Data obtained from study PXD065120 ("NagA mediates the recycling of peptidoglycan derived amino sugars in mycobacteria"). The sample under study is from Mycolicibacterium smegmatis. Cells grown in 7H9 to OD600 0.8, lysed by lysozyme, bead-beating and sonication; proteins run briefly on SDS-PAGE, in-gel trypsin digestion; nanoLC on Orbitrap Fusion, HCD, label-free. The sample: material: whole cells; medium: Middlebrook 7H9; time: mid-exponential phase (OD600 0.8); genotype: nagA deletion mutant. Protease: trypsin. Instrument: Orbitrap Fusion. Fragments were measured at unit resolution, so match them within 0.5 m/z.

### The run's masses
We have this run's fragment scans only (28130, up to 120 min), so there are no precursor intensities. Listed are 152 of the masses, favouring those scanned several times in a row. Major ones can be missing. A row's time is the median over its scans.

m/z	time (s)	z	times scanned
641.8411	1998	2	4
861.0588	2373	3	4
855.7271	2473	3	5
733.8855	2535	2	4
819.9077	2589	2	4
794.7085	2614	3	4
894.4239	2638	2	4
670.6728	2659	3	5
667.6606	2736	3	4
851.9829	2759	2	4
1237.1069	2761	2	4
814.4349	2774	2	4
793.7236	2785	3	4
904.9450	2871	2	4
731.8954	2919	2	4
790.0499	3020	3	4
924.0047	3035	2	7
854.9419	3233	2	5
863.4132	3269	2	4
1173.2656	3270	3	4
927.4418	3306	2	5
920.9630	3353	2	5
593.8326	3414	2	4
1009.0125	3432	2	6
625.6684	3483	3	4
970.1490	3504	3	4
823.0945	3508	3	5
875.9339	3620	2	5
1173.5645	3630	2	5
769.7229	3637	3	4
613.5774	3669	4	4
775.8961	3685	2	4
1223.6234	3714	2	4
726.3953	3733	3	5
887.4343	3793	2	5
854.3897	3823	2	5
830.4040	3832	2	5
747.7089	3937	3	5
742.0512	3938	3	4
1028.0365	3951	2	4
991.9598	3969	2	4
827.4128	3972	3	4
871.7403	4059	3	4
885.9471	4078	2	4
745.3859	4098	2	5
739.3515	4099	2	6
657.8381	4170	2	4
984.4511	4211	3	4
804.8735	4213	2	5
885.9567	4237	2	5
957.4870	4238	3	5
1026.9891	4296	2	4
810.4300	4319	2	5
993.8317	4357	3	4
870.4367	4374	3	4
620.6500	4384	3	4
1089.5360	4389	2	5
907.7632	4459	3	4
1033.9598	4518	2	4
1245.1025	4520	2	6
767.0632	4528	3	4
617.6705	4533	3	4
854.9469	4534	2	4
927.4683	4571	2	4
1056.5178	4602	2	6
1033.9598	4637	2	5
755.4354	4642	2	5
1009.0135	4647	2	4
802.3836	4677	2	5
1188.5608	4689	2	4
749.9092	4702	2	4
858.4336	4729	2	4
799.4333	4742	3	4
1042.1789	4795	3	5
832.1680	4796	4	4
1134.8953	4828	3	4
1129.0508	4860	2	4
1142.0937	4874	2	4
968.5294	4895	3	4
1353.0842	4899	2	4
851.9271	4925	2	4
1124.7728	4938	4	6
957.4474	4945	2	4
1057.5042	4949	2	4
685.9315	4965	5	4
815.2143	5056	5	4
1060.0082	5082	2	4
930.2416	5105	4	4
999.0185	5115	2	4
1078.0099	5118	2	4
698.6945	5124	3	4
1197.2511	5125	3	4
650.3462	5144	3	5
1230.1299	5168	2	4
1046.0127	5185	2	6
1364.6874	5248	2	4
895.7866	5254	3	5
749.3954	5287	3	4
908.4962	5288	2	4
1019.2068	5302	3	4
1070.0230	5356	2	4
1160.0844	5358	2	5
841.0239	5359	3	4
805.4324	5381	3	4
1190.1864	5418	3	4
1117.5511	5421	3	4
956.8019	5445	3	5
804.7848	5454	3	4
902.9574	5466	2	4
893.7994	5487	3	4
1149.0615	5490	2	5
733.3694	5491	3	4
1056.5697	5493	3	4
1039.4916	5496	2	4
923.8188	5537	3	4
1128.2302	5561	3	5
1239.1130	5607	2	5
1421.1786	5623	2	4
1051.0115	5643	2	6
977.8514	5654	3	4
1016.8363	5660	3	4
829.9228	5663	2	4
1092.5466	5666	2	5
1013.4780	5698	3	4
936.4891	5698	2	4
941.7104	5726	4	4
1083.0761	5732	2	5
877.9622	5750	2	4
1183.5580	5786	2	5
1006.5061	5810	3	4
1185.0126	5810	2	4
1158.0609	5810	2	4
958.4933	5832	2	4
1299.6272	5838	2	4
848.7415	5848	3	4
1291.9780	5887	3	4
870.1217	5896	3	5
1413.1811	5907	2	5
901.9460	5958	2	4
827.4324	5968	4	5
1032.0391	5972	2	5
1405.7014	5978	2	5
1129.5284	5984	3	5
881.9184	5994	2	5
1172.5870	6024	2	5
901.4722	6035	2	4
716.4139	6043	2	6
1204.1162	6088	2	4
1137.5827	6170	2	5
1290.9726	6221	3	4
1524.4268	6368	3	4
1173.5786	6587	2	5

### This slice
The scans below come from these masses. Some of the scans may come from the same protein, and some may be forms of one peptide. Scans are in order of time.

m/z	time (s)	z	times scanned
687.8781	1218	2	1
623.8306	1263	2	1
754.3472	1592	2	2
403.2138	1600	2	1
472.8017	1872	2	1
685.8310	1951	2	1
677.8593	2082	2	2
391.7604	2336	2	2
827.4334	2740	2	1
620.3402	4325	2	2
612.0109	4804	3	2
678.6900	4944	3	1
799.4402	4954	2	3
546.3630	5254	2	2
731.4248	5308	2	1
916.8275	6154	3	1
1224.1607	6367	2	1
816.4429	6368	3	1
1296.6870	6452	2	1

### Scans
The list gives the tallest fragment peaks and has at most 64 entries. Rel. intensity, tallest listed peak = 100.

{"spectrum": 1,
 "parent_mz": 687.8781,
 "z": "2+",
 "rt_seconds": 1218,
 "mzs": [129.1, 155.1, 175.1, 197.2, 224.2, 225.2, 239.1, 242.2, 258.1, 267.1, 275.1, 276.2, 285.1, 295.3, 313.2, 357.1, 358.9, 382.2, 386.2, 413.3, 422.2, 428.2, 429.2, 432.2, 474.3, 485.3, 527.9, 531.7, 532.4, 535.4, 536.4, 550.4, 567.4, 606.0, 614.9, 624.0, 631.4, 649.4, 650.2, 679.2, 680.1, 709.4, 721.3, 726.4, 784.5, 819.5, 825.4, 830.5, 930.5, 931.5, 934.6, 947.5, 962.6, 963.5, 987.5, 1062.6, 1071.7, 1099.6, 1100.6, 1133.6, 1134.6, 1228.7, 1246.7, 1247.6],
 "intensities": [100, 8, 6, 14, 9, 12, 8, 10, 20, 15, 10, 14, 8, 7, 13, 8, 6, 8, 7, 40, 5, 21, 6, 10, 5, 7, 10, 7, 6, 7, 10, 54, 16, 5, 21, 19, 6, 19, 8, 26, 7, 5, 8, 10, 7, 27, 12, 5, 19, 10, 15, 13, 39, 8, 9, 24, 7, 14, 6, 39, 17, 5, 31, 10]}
Peak identities: 276.2: y2; 413.3: y3; 550.4: y4; 649.4: y5; 819.5: y7; 947.5: y8; 474.3: y8 2+; 1062.6: y9; 1133.6: y10; 567.4: y10 2+; 1246.7: y11; 624.0: y11 2+; 242.2: b2; 313.2: b3; 428.2: b4; 726.4: b7; 825.4: b8; 962.6: b9; 1099.6: b10; 129.1: y1-H2O; 258.1: y2-H2O; 631.4: y5-H2O; 930.5: y8-NH3; 224.2: b2-H2O; 225.2: b2-NH3; 295.3: b3-H2O; 709.4: b7-NH3; 285.1: a3; 934.6: a9; 1071.7: a10; 614.9: b11 2+ or y11-H2O 2+; 679.2: precursor-H2O 2+; 429.2: b4 M+1; 650.2: y5 M+1; 931.5: y8-NH3 M+1; 963.5: b9 M+1; 1100.6: b10 M+1; 1134.6: y10 M+1; 1247.6: y11 M+1
Assignment: KLADQGLVHHEK
Estimated confidence: confident
Other possibilities: -
Protein: Manganese transport regulator (sirR, I7G0F8)

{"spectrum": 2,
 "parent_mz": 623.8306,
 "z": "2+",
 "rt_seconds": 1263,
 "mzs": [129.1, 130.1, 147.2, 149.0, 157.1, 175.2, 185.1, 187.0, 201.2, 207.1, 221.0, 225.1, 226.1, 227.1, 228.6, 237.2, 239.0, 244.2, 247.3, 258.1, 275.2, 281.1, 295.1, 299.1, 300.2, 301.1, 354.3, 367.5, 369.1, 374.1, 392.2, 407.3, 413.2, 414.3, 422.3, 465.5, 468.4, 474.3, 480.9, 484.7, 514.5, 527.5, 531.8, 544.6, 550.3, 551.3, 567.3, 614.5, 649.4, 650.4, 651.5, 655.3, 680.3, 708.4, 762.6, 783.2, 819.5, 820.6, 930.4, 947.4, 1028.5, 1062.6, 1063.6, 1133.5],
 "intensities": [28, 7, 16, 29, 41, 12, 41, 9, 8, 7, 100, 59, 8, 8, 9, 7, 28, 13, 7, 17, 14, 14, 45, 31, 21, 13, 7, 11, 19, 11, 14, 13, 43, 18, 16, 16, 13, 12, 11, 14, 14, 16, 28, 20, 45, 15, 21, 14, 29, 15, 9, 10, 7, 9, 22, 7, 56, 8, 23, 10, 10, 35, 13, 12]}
Compared with scan 1, the neutral mass is about 128.10 Da lighter. Shared peaks include that scan's y3, y4, y5, y7, y8 2+, y9, y10 and y10 2+. Shifted by that mass: that scan's b3 to 185.1 (b2 here), b4 to 300.2 (b3 here).
Peak identities: 147.2: y1; 413.2: y3; 550.3: y4; 649.4: y5; 762.6: y6; 819.5: y7; 474.3: y8 2+; 1062.6: y9; 531.8: y9 2+; 1133.5: y10; 567.3: y10 2+; 185.1: b2; 300.2: b3; 129.1: y1-H2O; 680.3: b7-NH3; 157.1: a2; 551.3: y4 M+1; 650.4: y5 M+1; 820.6: y7 M+1; 1063.6: y9 M+1
Assignment: LADQGLVHHEK
Estimated confidence: confident
Other possibilities: -
Protein: Manganese transport regulator (sirR, I7G0F8)

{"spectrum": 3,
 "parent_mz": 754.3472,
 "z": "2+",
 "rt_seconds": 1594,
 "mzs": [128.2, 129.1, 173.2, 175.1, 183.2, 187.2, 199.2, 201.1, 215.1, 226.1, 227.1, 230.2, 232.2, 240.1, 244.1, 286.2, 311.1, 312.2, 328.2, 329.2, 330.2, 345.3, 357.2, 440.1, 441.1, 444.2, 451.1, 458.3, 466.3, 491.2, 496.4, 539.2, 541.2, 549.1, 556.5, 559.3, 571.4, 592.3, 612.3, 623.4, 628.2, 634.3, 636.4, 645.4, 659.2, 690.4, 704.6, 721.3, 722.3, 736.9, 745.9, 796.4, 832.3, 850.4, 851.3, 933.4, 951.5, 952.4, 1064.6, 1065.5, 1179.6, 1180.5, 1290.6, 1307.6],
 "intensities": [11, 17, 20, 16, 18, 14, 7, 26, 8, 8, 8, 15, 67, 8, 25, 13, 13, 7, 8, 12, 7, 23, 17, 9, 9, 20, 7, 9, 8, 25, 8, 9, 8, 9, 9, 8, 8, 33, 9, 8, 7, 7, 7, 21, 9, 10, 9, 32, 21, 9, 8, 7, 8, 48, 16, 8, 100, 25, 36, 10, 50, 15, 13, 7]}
Peak identities: 175.1: y1; 232.2: y2; 491.2: y5; 592.3: y6; 721.3: y7; 850.4: y8; 951.5: y9; 1064.6: y10; 1179.6: y11; 1307.6: y12; 201.1: b2; 329.2: b3; 444.2: b4; 215.1: y2-NH3; 832.3: y8-H2O; 933.4: y9-H2O; 183.2: b2-H2O; 311.1: b3-H2O; 539.2: b5-H2O; 173.2: a2; 851.3: y8 M+1; 952.4: y9 M+1; 1065.5: y10 M+1; 1180.5: y11 M+1
Assignment: VTQDLTEETGSDGR
Estimated confidence: confident
Other possibilities: -
Protein: Putative ESX-1 scaffolding and assembly protein SaeA (saeA, A0QNH4)

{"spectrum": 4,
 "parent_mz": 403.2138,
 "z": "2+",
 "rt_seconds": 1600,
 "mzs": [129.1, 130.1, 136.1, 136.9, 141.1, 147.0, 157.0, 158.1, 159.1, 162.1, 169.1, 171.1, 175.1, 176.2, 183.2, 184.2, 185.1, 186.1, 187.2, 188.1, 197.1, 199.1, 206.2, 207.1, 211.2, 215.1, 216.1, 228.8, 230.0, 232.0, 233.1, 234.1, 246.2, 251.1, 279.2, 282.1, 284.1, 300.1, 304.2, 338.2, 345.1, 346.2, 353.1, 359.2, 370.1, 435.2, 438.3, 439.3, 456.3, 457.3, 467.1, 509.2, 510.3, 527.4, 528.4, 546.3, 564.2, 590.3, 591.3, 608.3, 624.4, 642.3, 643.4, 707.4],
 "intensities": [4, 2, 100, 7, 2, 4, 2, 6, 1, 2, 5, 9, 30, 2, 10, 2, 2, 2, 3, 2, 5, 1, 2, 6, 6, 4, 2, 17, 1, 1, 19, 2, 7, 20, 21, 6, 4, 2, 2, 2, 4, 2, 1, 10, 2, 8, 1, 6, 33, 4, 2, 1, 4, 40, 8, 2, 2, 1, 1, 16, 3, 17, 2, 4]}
Peak identities: 175.1: y1; 246.2: y2; 359.2: y3; 456.3: y4; 228.8: y4 2+; 527.4: y5; 642.3: y6; 279.2: b2; 157.0: y1-H2O; 158.1: y1-NH3; 439.3: y4-NH3; 510.3: y5-NH3; 624.4: y6-H2O; 251.1: a2; 457.3: y4 M+1; 528.4: y5 M+1; 643.4: y6 M+1
Assignment: YDAPIAR
Estimated confidence: confident
Other possibilities: -
Protein: Luciferase-like oxidoreductase (MSMEI_6425, I7GFZ2)

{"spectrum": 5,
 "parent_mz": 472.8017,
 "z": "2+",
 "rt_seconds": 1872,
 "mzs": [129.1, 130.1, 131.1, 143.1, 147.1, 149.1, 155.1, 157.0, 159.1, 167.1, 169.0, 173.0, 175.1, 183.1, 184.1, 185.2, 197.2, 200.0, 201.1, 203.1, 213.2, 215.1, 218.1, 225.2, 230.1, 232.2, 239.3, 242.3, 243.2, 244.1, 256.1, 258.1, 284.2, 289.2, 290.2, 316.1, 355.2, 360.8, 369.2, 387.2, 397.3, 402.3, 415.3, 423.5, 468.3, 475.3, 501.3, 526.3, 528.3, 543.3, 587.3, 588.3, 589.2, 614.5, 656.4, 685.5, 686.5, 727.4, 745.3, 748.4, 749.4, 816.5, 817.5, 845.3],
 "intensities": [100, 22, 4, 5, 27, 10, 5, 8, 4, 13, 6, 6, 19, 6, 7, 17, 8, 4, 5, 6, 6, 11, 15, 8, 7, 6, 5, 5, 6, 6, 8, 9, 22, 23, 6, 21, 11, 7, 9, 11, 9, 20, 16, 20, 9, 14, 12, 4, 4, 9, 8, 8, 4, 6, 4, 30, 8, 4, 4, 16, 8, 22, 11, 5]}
Peak identities: 147.1: y1; 218.1: y2; 289.2: y3; 402.3: y4; 501.3: y5; 614.5: y6; 685.5: y7; 816.5: y8; 543.3: b5; 656.4: b6; 727.4: b7; 129.1: y1-H2O; 201.1: y2-NH3; 243.2: b2-NH3; 526.3: b5-NH3; 232.2: a2; 686.5: y7 M+1; 817.5: y8 M+1
Assignment: KMALVIAAK
Estimated confidence: confident
Other possibilities: -
Protein: Citrate (Pro-3S)-lyase (MSMEI_4937, I7GDG4)

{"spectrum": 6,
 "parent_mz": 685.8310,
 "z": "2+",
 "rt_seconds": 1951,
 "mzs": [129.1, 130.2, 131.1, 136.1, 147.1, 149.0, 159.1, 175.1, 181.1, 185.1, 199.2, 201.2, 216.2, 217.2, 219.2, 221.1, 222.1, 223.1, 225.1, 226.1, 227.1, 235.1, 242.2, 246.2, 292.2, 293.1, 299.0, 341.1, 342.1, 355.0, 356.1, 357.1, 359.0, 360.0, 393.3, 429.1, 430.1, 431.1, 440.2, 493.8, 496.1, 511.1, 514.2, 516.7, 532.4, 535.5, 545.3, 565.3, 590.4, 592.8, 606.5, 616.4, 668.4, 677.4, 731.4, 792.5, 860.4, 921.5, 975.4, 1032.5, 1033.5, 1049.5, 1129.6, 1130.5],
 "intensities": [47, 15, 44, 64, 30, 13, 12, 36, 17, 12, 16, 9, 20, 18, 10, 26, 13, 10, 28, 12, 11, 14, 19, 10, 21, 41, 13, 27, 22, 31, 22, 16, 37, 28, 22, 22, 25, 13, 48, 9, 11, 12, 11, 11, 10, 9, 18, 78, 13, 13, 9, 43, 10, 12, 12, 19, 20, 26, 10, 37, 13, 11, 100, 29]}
Peak identities: 175.1: y1; 545.3: y5; 616.4: y6; 731.4: y7; 860.4: y8; 975.4: y9; 1032.5: y10; 1129.6: y11; 565.3: y11 2+; 242.2: b2; 511.1: b5; 225.1: b2-NH3; 1033.5: y10 M+1; 1130.5: y11 M+1
Assignment: LQPGDEDAGVVDR
Estimated confidence: confident
Other possibilities: -
Protein: Medium/long-chain-fatty-acid--[acyl-carrier-protein] ligase MbtM (mbtM, A0QUA1)

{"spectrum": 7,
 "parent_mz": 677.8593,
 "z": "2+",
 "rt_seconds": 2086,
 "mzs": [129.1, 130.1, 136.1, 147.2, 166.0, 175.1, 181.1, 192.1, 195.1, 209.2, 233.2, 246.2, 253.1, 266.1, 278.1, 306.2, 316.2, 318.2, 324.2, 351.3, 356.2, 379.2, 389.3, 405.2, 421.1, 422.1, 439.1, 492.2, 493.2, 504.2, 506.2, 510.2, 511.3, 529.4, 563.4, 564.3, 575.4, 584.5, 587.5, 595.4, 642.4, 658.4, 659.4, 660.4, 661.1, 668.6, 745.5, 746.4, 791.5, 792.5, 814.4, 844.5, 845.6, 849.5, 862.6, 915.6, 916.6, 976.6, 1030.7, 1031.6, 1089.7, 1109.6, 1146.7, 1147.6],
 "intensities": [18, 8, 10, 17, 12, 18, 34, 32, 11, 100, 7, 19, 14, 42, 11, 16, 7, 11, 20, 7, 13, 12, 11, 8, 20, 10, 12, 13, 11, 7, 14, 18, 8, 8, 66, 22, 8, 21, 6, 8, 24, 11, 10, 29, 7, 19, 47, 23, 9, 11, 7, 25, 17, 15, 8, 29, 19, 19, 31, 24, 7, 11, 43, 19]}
Peak identities: 147.2: y1; 246.2: y2; 506.2: y4; 563.4: y5; 791.5: y7; 862.6: y8; 976.6: y9; 1089.7: y10; 1146.7: y11; 642.4: y12 2+; 209.2: b2; 266.1: b3; 379.2: b4; 792.5: b8; 849.5: b9; 1109.6: b11; 129.1: y1-H2O; 844.5: y8-H2O; 181.1: a2; 351.3: a4; 660.4: b7-NH3 or y6-H2O; 136.1: imm Y; 845.6: y8-H2O M+1; 1147.6: y11 M+1
Assignment: AHGINAIDGPYVK
Estimated confidence: confident
Other possibilities: -
Protein: Citrate (Pro-3S)-lyase (MSMEI_4937, I7GDG4)

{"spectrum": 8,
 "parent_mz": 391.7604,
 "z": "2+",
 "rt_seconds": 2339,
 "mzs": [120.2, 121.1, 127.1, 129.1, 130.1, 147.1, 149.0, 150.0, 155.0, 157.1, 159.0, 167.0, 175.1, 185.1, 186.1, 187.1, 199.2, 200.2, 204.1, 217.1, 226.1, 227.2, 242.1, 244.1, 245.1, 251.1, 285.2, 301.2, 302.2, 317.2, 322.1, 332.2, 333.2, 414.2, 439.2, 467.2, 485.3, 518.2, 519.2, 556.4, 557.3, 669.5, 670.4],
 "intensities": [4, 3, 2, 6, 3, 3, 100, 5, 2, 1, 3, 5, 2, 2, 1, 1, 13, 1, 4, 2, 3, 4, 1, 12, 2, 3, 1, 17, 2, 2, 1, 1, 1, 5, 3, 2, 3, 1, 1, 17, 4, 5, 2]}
Peak identities: 147.1: y1; 244.1: y2; 301.2: y3; 414.2: y4; 485.3: y5; 556.4: y6; 669.5: y7; 227.2: b2; 129.1: y1-H2O; 226.1: y2-H2O; 467.2: y5-H2O; 199.2: a2; 557.3: y6 M+1; 670.4: y7 M+1
Assignment: LLAALGPK
Estimated confidence: confident
Other possibilities: -
Protein: Luciferase-like oxidoreductase (MSMEI_6425, I7GFZ2)

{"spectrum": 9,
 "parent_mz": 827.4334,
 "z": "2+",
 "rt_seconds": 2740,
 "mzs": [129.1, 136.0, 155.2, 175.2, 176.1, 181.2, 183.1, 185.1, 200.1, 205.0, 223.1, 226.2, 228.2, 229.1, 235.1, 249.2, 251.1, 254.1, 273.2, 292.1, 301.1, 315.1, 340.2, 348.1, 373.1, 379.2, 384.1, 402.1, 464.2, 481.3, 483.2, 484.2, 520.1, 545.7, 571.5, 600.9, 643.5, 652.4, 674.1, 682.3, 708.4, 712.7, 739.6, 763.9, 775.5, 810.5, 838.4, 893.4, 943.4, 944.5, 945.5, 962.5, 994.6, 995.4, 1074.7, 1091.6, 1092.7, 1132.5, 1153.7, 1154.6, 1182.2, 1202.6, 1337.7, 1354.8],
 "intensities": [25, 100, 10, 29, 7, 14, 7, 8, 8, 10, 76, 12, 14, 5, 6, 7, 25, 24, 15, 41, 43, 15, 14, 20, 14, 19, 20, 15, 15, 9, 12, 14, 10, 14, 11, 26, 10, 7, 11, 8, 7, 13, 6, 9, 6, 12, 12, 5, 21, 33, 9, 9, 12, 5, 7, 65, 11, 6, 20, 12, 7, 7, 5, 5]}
Peak identities: 775.5: y8; 943.4: y10; 1153.7: y12; 301.1: b2; 402.1: b3; 994.6: b9; 1337.7: b13; 129.1: y1-H2O; 384.1: b3-H2O; 483.2: b4-H2O; 273.2: a2; 136.0: imm Y; 1154.6: y12 M+1
Assignment: HYTVPLPADQGTGLGK
Estimated confidence: fairly confident
Other possibilities: -
Protein: Luciferase-like oxidoreductase (MSMEI_6425, I7GFZ2)

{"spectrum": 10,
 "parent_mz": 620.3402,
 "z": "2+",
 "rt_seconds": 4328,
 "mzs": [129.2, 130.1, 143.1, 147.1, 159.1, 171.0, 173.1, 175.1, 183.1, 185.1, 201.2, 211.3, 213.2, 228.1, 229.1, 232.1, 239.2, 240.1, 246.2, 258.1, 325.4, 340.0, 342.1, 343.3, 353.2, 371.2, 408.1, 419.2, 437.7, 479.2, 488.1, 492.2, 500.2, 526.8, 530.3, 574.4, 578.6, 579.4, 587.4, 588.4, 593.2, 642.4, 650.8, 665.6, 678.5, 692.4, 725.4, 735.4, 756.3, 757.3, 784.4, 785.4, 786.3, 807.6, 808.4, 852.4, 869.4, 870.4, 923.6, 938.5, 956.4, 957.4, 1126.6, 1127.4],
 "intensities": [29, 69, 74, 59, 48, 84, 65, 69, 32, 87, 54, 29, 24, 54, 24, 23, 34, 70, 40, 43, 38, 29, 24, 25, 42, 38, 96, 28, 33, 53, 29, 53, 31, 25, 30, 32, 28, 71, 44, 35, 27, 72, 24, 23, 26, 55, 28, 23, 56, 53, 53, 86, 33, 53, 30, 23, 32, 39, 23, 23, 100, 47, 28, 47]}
Peak identities: 147.1: y1; 408.1: y4; 479.2: y5; 642.4: y6; 756.3: y7; 869.4: y8; 956.4: y9; 1126.6: y11; 171.0: b2; 371.2: b4; 852.4: y8-NH3; 938.5: y9-H2O; 353.2: b4-H2O; 143.1: a2; 343.3: a4; 957.4: y9 M+1
Assignment: IGLSINYAGGFK
Estimated confidence: confident
Other possibilities: -
Protein: Luciferase-like oxidoreductase (MSMEI_6425, I7GFZ2)

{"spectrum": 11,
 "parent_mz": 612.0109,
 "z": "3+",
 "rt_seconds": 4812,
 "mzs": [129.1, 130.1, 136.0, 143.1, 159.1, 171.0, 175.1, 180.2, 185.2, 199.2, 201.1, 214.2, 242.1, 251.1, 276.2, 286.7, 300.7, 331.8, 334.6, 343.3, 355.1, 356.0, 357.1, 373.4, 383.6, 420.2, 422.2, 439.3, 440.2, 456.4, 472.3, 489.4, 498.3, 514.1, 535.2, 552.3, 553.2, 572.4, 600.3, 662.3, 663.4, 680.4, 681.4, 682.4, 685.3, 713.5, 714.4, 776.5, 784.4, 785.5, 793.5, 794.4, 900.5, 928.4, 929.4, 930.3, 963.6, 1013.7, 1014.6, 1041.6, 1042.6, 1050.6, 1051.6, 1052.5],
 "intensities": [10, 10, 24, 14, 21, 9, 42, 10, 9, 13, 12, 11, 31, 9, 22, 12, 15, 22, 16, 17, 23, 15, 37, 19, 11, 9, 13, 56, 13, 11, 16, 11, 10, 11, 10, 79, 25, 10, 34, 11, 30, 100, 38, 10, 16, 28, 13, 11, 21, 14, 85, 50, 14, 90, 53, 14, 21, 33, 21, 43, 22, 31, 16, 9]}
Peak identities: 175.1: y1; 276.2: y2; 439.3: y3; 552.3: y4; 680.4: y5; 793.5: y6; 963.6: y8; 1050.6: y9; 472.3: b4; 600.3: b5; 300.7: b5 2+; 713.5: b6; 357.1: b6 2+; 784.4: b7; 928.4: b9; 1041.6: b10; 422.2: y3-NH3; 663.4: y5-NH3; 776.5: y6-NH3; 136.0: imm Y; 440.2: y3 M+1; 553.2: y4 M+1; 681.4: y5 M+1; 714.4: b6 M+1; 794.4: y6 M+1; 929.4: b9 M+1; 1042.6: b10 M+1; 1051.6: y9 M+1
Assignment: TDRVQLASGILQLYTR
Estimated confidence: confident
Other possibilities: -
Protein: Luciferase-like oxidoreductase (MSMEI_6425, I7GFZ2)

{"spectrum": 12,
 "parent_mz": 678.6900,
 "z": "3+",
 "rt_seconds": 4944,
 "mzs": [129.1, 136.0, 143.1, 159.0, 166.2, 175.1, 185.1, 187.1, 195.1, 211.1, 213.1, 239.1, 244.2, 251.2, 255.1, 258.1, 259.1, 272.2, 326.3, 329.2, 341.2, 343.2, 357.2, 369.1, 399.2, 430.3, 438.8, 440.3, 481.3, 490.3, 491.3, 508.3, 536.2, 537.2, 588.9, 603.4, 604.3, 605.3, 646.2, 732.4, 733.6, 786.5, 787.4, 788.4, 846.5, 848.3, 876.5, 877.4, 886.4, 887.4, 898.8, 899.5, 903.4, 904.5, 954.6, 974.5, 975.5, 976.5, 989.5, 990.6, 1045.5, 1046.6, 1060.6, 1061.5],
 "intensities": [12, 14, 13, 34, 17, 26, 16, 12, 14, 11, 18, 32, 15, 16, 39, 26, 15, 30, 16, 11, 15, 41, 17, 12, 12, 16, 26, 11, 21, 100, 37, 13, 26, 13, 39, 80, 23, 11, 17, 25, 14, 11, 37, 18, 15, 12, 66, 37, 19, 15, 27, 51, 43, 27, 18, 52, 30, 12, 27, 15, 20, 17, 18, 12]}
Peak identities: 175.1: y1; 272.2: y2; 343.2: y3; 490.3: y4; 603.4: y5; 732.4: y6; 846.5: y7; 903.4: y8; 974.5: y9; 1045.5: y10; 399.2: b3; 536.2: b4; 876.5: b7; 438.8: b7 2+; 989.5: b8; 1060.6: b9; 255.1: y2-NH3; 886.4: y8-NH3; 258.1: a2; 508.3: a4; 159.0: imm W; 491.3: y4 M+1; 604.3: y5 M+1; 877.4: b7 M+1; 904.5: y8 M+1; 975.5: y9 M+1; 990.6: b8 M+1; 1061.5: b9 M+1
Assignment: WVLHPDQIAAGNEIFAPR
Estimated confidence: confident
Other possibilities: -
Protein: Citrate (Pro-3S)-lyase (MSMEI_4937, I7GDG4)

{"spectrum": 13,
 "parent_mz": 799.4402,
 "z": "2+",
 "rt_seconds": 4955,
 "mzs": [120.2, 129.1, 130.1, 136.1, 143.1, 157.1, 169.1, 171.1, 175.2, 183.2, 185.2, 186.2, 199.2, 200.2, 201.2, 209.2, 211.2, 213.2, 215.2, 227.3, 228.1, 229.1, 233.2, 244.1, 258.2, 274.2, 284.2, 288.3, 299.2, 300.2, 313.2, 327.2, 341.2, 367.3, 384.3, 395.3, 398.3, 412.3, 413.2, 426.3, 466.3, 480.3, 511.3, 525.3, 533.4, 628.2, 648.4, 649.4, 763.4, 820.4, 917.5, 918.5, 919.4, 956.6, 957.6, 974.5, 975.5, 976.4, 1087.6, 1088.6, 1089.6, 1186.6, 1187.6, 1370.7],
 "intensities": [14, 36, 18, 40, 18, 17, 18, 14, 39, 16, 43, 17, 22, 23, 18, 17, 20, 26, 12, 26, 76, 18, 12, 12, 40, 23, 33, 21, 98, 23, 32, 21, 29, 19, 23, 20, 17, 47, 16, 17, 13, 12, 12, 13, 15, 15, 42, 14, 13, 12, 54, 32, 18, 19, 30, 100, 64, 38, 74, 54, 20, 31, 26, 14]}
Peak identities: 175.2: y1; 288.3: y2; 648.4: y6; 763.4: y7; 820.4: y8; 917.5: y9; 974.5: y10; 1087.6: y11; 1186.6: y12; 1370.7: y14; 228.1: b2; 299.2: b3; 412.3: b4; 511.3: b5; 157.1: y1-H2O; 211.2: b2-NH3; 395.3: b4-NH3; 200.2: a2; 384.3: a4; 413.2: b4 M+1; 649.4: y6 M+1; 918.5: y9 M+1; 975.5: y10 M+1; 1088.6: y11 M+1; 1187.6: y12 M+1
Assignment: VQALVLGPGDMAASLR
Estimated confidence: confident
Other possibilities: -
Protein: Citrate (Pro-3S)-lyase (MSMEI_4937, I7GDG4)

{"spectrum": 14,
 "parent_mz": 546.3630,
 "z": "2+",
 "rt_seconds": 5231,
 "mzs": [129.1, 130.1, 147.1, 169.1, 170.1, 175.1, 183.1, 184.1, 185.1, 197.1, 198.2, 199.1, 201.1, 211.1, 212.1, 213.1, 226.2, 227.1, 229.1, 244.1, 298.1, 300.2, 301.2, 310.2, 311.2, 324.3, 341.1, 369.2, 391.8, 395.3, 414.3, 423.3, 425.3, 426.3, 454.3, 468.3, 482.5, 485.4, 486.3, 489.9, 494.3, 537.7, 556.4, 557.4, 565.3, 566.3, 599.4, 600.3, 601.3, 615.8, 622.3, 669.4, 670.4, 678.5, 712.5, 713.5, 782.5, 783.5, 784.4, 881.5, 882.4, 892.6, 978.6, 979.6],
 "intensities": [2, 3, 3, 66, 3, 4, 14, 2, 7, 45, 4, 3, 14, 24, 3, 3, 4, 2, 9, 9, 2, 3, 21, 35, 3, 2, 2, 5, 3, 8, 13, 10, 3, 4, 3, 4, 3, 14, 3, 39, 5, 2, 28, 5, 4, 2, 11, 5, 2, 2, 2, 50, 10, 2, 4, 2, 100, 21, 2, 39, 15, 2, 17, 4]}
Compared with scan 8, the neutral mass is about 309.21 Da heavier. Recurring here: scan 8's y1, y2, y3, y4, y5, y6 and y7.
Peak identities: 147.1: y1; 244.1: y2; 301.2: y3; 414.3: y4; 485.4: y5; 556.4: y6; 669.4: y7; 782.5: y8; 391.8: y8 2+; 881.5: y9; 978.6: y10; 489.9: y10 2+; 211.1: b2; 310.2: b3; 423.3: b4; 678.5: b7; 129.1: y1-H2O; 130.1: y1-NH3; 226.2: y2-H2O; 468.3: y5-NH3; 183.1: a2; 395.3: a4; 486.3: y5 M+1; 557.4: y6 M+1; 670.4: y7 M+1; 783.5: y8 M+1; 882.4: y9 M+1; 979.6: y10 M+1
Assignment: IPVLLAALGPK
Estimated confidence: confident
Other possibilities: -
Protein: Luciferase-like oxidoreductase (MSMEI_6425, I7GFZ2)

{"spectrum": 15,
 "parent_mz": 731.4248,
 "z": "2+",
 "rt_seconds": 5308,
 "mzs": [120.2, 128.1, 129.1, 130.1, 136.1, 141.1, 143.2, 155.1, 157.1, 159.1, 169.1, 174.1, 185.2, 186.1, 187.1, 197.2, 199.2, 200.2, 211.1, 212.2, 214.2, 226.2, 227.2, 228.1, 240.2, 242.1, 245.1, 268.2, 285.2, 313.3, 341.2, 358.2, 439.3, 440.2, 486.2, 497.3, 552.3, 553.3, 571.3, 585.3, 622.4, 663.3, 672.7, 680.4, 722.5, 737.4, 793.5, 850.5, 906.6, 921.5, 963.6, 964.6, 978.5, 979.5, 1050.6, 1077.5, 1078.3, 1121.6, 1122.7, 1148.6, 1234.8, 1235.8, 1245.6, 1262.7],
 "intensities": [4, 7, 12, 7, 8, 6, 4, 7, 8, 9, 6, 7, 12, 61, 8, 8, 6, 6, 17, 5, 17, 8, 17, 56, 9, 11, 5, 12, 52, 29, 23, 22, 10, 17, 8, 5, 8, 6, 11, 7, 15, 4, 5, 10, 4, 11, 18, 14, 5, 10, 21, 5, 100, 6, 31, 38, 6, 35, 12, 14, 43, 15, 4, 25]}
Against scan 11, the neutral mass is about 372.18 Da lighter. Shared peaks include that scan's y3, y4, y5, y6, y8 and y9. Moved by the same mass: that scan's b5 to 228.1 (b2 here), b6 to 341.2 (b3 here).
Peak identities: 439.3: y3; 552.3: y4; 680.4: y5; 793.5: y6; 906.6: y7; 963.6: y8; 1050.6: y9; 1121.6: y10; 1234.8: y11; 228.1: b2; 341.2: b3; 157.1: y1-H2O; 663.3: y5-NH3; 211.1: b2-NH3; 200.2: a2; 313.3: a3; 722.5: precursor-H2O 2+; 136.1: imm Y; 964.6: y8 M+1; 1122.7: y10 M+1; 1235.8: y11 M+1
Assignment: VQLASGILQLYTR
Estimated confidence: confident
Other possibilities: -
Protein: Luciferase-like oxidoreductase (MSMEI_6425, I7GFZ2)

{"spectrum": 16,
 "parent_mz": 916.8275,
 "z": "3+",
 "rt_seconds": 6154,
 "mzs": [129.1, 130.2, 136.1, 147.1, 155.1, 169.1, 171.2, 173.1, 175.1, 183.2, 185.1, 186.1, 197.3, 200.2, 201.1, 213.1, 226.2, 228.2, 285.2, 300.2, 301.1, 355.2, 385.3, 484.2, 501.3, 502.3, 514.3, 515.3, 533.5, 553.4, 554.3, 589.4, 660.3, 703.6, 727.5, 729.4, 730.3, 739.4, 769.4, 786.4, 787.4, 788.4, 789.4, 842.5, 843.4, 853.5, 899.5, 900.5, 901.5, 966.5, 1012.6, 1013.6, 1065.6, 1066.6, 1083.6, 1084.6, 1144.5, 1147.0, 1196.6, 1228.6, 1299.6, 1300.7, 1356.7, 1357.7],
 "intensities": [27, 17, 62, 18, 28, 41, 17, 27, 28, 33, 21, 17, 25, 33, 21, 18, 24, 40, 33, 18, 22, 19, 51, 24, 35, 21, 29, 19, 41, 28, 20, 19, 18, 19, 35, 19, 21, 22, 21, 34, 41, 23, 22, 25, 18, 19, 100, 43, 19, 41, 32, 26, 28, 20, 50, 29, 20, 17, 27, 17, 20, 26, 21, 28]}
Peak identities: 175.1: y1; 385.3: y3; 514.3: y4; 727.5: y6; 842.5: y7; 899.5: y8; 1012.6: y9; 1083.6: y10; 1196.6: y11; 185.1: b3 2+; 553.4: b5; 739.4: b7; 966.5: b9; 1065.6: b10; 533.5: b10 2+; 1228.6: b11; 1299.6: b12; 1356.7: b13; 129.1: a1; 136.1: imm Y; 843.4: y7 M+1; 900.5: y8 M+1; 1013.6: y9 M+1; 1084.6: y10 M+1
Assignment: RDPALGELNVYAGPVLAIGDNVEPLR
Estimated confidence: confident
Other possibilities: -
Protein: Luciferase-like oxidoreductase (MSMEI_6425, I7GFZ2)

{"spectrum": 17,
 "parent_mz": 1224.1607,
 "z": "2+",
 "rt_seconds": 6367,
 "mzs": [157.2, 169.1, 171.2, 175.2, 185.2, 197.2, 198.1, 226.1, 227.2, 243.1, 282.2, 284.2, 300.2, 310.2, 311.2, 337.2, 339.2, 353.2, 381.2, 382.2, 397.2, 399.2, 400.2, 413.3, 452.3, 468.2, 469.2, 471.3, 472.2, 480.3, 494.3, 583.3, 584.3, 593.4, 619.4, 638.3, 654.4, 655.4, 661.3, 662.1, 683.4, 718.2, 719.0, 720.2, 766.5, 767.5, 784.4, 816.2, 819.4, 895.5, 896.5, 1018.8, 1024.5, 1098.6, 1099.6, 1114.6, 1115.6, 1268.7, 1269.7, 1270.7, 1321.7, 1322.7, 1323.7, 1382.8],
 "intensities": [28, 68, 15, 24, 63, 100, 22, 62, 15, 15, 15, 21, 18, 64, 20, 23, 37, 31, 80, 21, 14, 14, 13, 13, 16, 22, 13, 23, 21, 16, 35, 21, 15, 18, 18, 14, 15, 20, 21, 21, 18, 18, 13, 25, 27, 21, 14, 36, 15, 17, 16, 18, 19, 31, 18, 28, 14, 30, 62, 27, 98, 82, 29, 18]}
Peak identities: 175.2: y1; 471.3: y5; 655.4: y7; 784.4: y8; 1098.6: y11; 1268.7: y13; 171.2: b2; 284.2: b3; 413.3: b4; 638.3: b6; 157.2: y1-H2O; 766.5: y8-H2O; 1099.6: y11 M+1
Assignment: IGIEPQIEDALGLTNVEAIAAGPR
Estimated confidence: fairly confident
Other possibilities: -
Protein: Citrate (Pro-3S)-lyase (MSMEI_4937, I7GDG4)

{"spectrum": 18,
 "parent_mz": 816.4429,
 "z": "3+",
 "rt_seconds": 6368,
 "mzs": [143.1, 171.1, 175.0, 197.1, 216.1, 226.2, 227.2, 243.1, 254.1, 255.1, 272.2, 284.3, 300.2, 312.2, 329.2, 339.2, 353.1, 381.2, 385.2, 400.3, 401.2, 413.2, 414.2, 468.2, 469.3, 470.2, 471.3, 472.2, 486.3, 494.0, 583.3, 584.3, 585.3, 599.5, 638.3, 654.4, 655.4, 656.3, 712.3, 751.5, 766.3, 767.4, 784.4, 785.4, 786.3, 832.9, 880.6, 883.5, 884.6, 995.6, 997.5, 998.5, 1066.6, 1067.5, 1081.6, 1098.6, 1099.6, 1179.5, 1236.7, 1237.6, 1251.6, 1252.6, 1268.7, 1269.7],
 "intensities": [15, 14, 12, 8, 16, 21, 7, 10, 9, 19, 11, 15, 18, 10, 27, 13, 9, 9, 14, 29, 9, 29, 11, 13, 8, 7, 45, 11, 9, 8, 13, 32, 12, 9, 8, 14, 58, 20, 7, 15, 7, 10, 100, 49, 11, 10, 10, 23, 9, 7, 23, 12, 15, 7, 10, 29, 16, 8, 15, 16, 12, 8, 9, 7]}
The same neutral mass as scan 17, at another charge and at about the same time. Shared peaks include scan 17's b4, b6, y1, y5, y7, y8, y11 and y13.
Peak identities: 175.0: y1; 272.2: y2; 329.2: y3; 400.3: y4; 471.3: y5; 584.3: y6; 655.4: y7; 784.4: y8; 883.5: y9; 997.5: y10; 1098.6: y11; 1268.7: y13; 171.1: b2; 284.3: b3; 413.2: b4; 638.3: b6; 751.5: b7; 880.6: b8; 995.6: b9; 1066.6: b10; 1179.5: b11; 1236.7: b12; 312.2: y3-NH3; 766.3: y8-H2O; 1081.6: y11-NH3; 143.1: a2; 385.2: a4; 401.2: y4 M+1; 414.2: b4 M+1; 472.2: y5 M+1; 585.3: y6 M+1; 656.3: y7 M+1; 785.4: y8 M+1; 884.6: y9 M+1; 998.5: y10 M+1; 1067.5: b10 M+1; 1099.6: y11 M+1; 1269.7: y13 M+1
Assignment: IGIEPQIEDALGLTNVEAIAAGPR
Estimated confidence: confident
Other possibilities: -
Protein: Citrate (Pro-3S)-lyase (MSMEI_4937, I7GDG4)

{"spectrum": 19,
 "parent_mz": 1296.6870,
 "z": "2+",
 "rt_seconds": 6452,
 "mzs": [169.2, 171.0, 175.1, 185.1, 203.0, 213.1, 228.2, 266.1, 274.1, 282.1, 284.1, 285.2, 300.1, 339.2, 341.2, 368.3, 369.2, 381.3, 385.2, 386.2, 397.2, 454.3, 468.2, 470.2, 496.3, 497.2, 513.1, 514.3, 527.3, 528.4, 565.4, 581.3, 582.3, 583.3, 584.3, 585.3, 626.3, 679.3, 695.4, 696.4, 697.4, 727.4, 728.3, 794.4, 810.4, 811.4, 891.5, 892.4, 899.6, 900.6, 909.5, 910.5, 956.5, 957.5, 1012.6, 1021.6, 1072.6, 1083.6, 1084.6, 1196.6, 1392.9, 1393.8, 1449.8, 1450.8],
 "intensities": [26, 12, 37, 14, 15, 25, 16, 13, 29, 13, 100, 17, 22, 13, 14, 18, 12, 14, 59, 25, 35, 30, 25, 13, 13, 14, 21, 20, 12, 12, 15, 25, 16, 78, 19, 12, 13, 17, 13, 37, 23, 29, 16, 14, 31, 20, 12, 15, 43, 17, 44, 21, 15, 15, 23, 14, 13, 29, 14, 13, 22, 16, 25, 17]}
Compared with scan 16, this peptide measures about 156.10 Da lighter. Recurring here: that scan's y1, y3, y4, y6, y8, y9, y10 and y11. Moved by the same mass: scan 16's b5 to 397.2 (b4 here), b7 to 583.3 (b6 here), b9 to 810.4 (b8 here), b10 to 909.5 (b9 here), b11 to 1072.6 (b10 here).
Peak identities: 175.1: y1; 385.2: y3; 514.3: y4; 727.4: y6; 899.6: y8; 1012.6: y9; 1083.6: y10; 1196.6: y11; 1392.9: y13; 1449.8: y14; 213.1: b2; 284.1: b3; 397.2: b4; 454.3: b5; 583.3: b6; 696.4: b7; 810.4: b8; 909.5: b9; 1072.6: b10; 368.3: y3-NH3; 496.3: y4-H2O; 266.1: b3-H2O; 565.4: b6-H2O; 891.5: b9-H2O; 892.4: b9-NH3; 185.1: a2; 584.3: b6 M+1; 728.3: y6 M+1; 811.4: b8 M+1; 900.6: y8 M+1; 910.5: b9 M+1; 1084.6: y10 M+1; 1393.8: y13 M+1; 1450.8: y14 M+1
Assignment: DPALGELNVYAGPVLAIGDNVEPLR
Estimated confidence: confident
Other possibilities: -
Protein: Luciferase-like oxidoreductase (MSMEI_6425, I7GFZ2)

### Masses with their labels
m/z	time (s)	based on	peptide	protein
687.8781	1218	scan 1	KLADQGLVHHEK	sirR
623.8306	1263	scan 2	LADQGLVHHEK	sirR
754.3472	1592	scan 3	VTQDLTEETGSDGR	saeA
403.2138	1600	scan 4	YDAPIAR	Luciferase-like oxidoreductase (I7GFZ2)
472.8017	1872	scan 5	KMALVIAAK	Citrate (Pro-3S)-lyase (I7GDG4)
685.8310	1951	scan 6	LQPGDEDAGVVDR	mbtM
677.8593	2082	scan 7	AHGINAIDGPYVK	Citrate (Pro-3S)-lyase (I7GDG4)
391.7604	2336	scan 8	LLAALGPK	Luciferase-like oxidoreductase (I7GFZ2)
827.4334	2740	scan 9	HYTVPLPADQGTGLGK	Luciferase-like oxidoreductase (I7GFZ2)
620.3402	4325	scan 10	IGLSINYAGGFK	Luciferase-like oxidoreductase (I7GFZ2)
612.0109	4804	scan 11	TDRVQLASGILQLYTR	Luciferase-like oxidoreductase (I7GFZ2)
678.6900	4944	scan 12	WVLHPDQIAAGNEIFAPR	Citrate (Pro-3S)-lyase (I7GDG4)
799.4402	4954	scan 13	VQALVLGPGDMAASLR	Citrate (Pro-3S)-lyase (I7GDG4)
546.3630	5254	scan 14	IPVLLAALGPK	Luciferase-like oxidoreductase (I7GFZ2)
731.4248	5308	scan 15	VQLASGILQLYTR	Luciferase-like oxidoreductase (I7GFZ2)
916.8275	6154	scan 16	RDPALGELNVYAGPVLAIGDNVEPLR	Luciferase-like oxidoreductase (I7GFZ2)
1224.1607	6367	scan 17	IGIEPQIEDALGLTNVEAIAAGPR	Citrate (Pro-3S)-lyase (I7GDG4)
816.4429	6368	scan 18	IGIEPQIEDALGLTNVEAIAAGPR	Citrate (Pro-3S)-lyase (I7GDG4)
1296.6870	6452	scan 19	DPALGELNVYAGPVLAIGDNVEPLR	Luciferase-like oxidoreductase (I7GFZ2)

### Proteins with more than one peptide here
- Scans 1 and 2: 2 peptides of Manganese transport regulator (sirR, I7G0F8). These scans cover residues 54-65 of its 236 residues.
- Scans 4, 8, 9, 10, 11, 14, 15, 16 and 19: 9 peptides of Luciferase-like oxidoreductase (MSMEI_6425, I7GFZ2). These scans cover residues 3-14, 52-67, 107-113, 136-151, 164-174 and 211-236 of its 345 residues.
- Scans 5, 7, 12, 13, 17 and 18: 5 peptides of Citrate (Pro-3S)-lyase (MSMEI_4937, I7GDG4). These scans cover residues 138-177, 209-221, 244-261 and 302-310 of its 327 residues.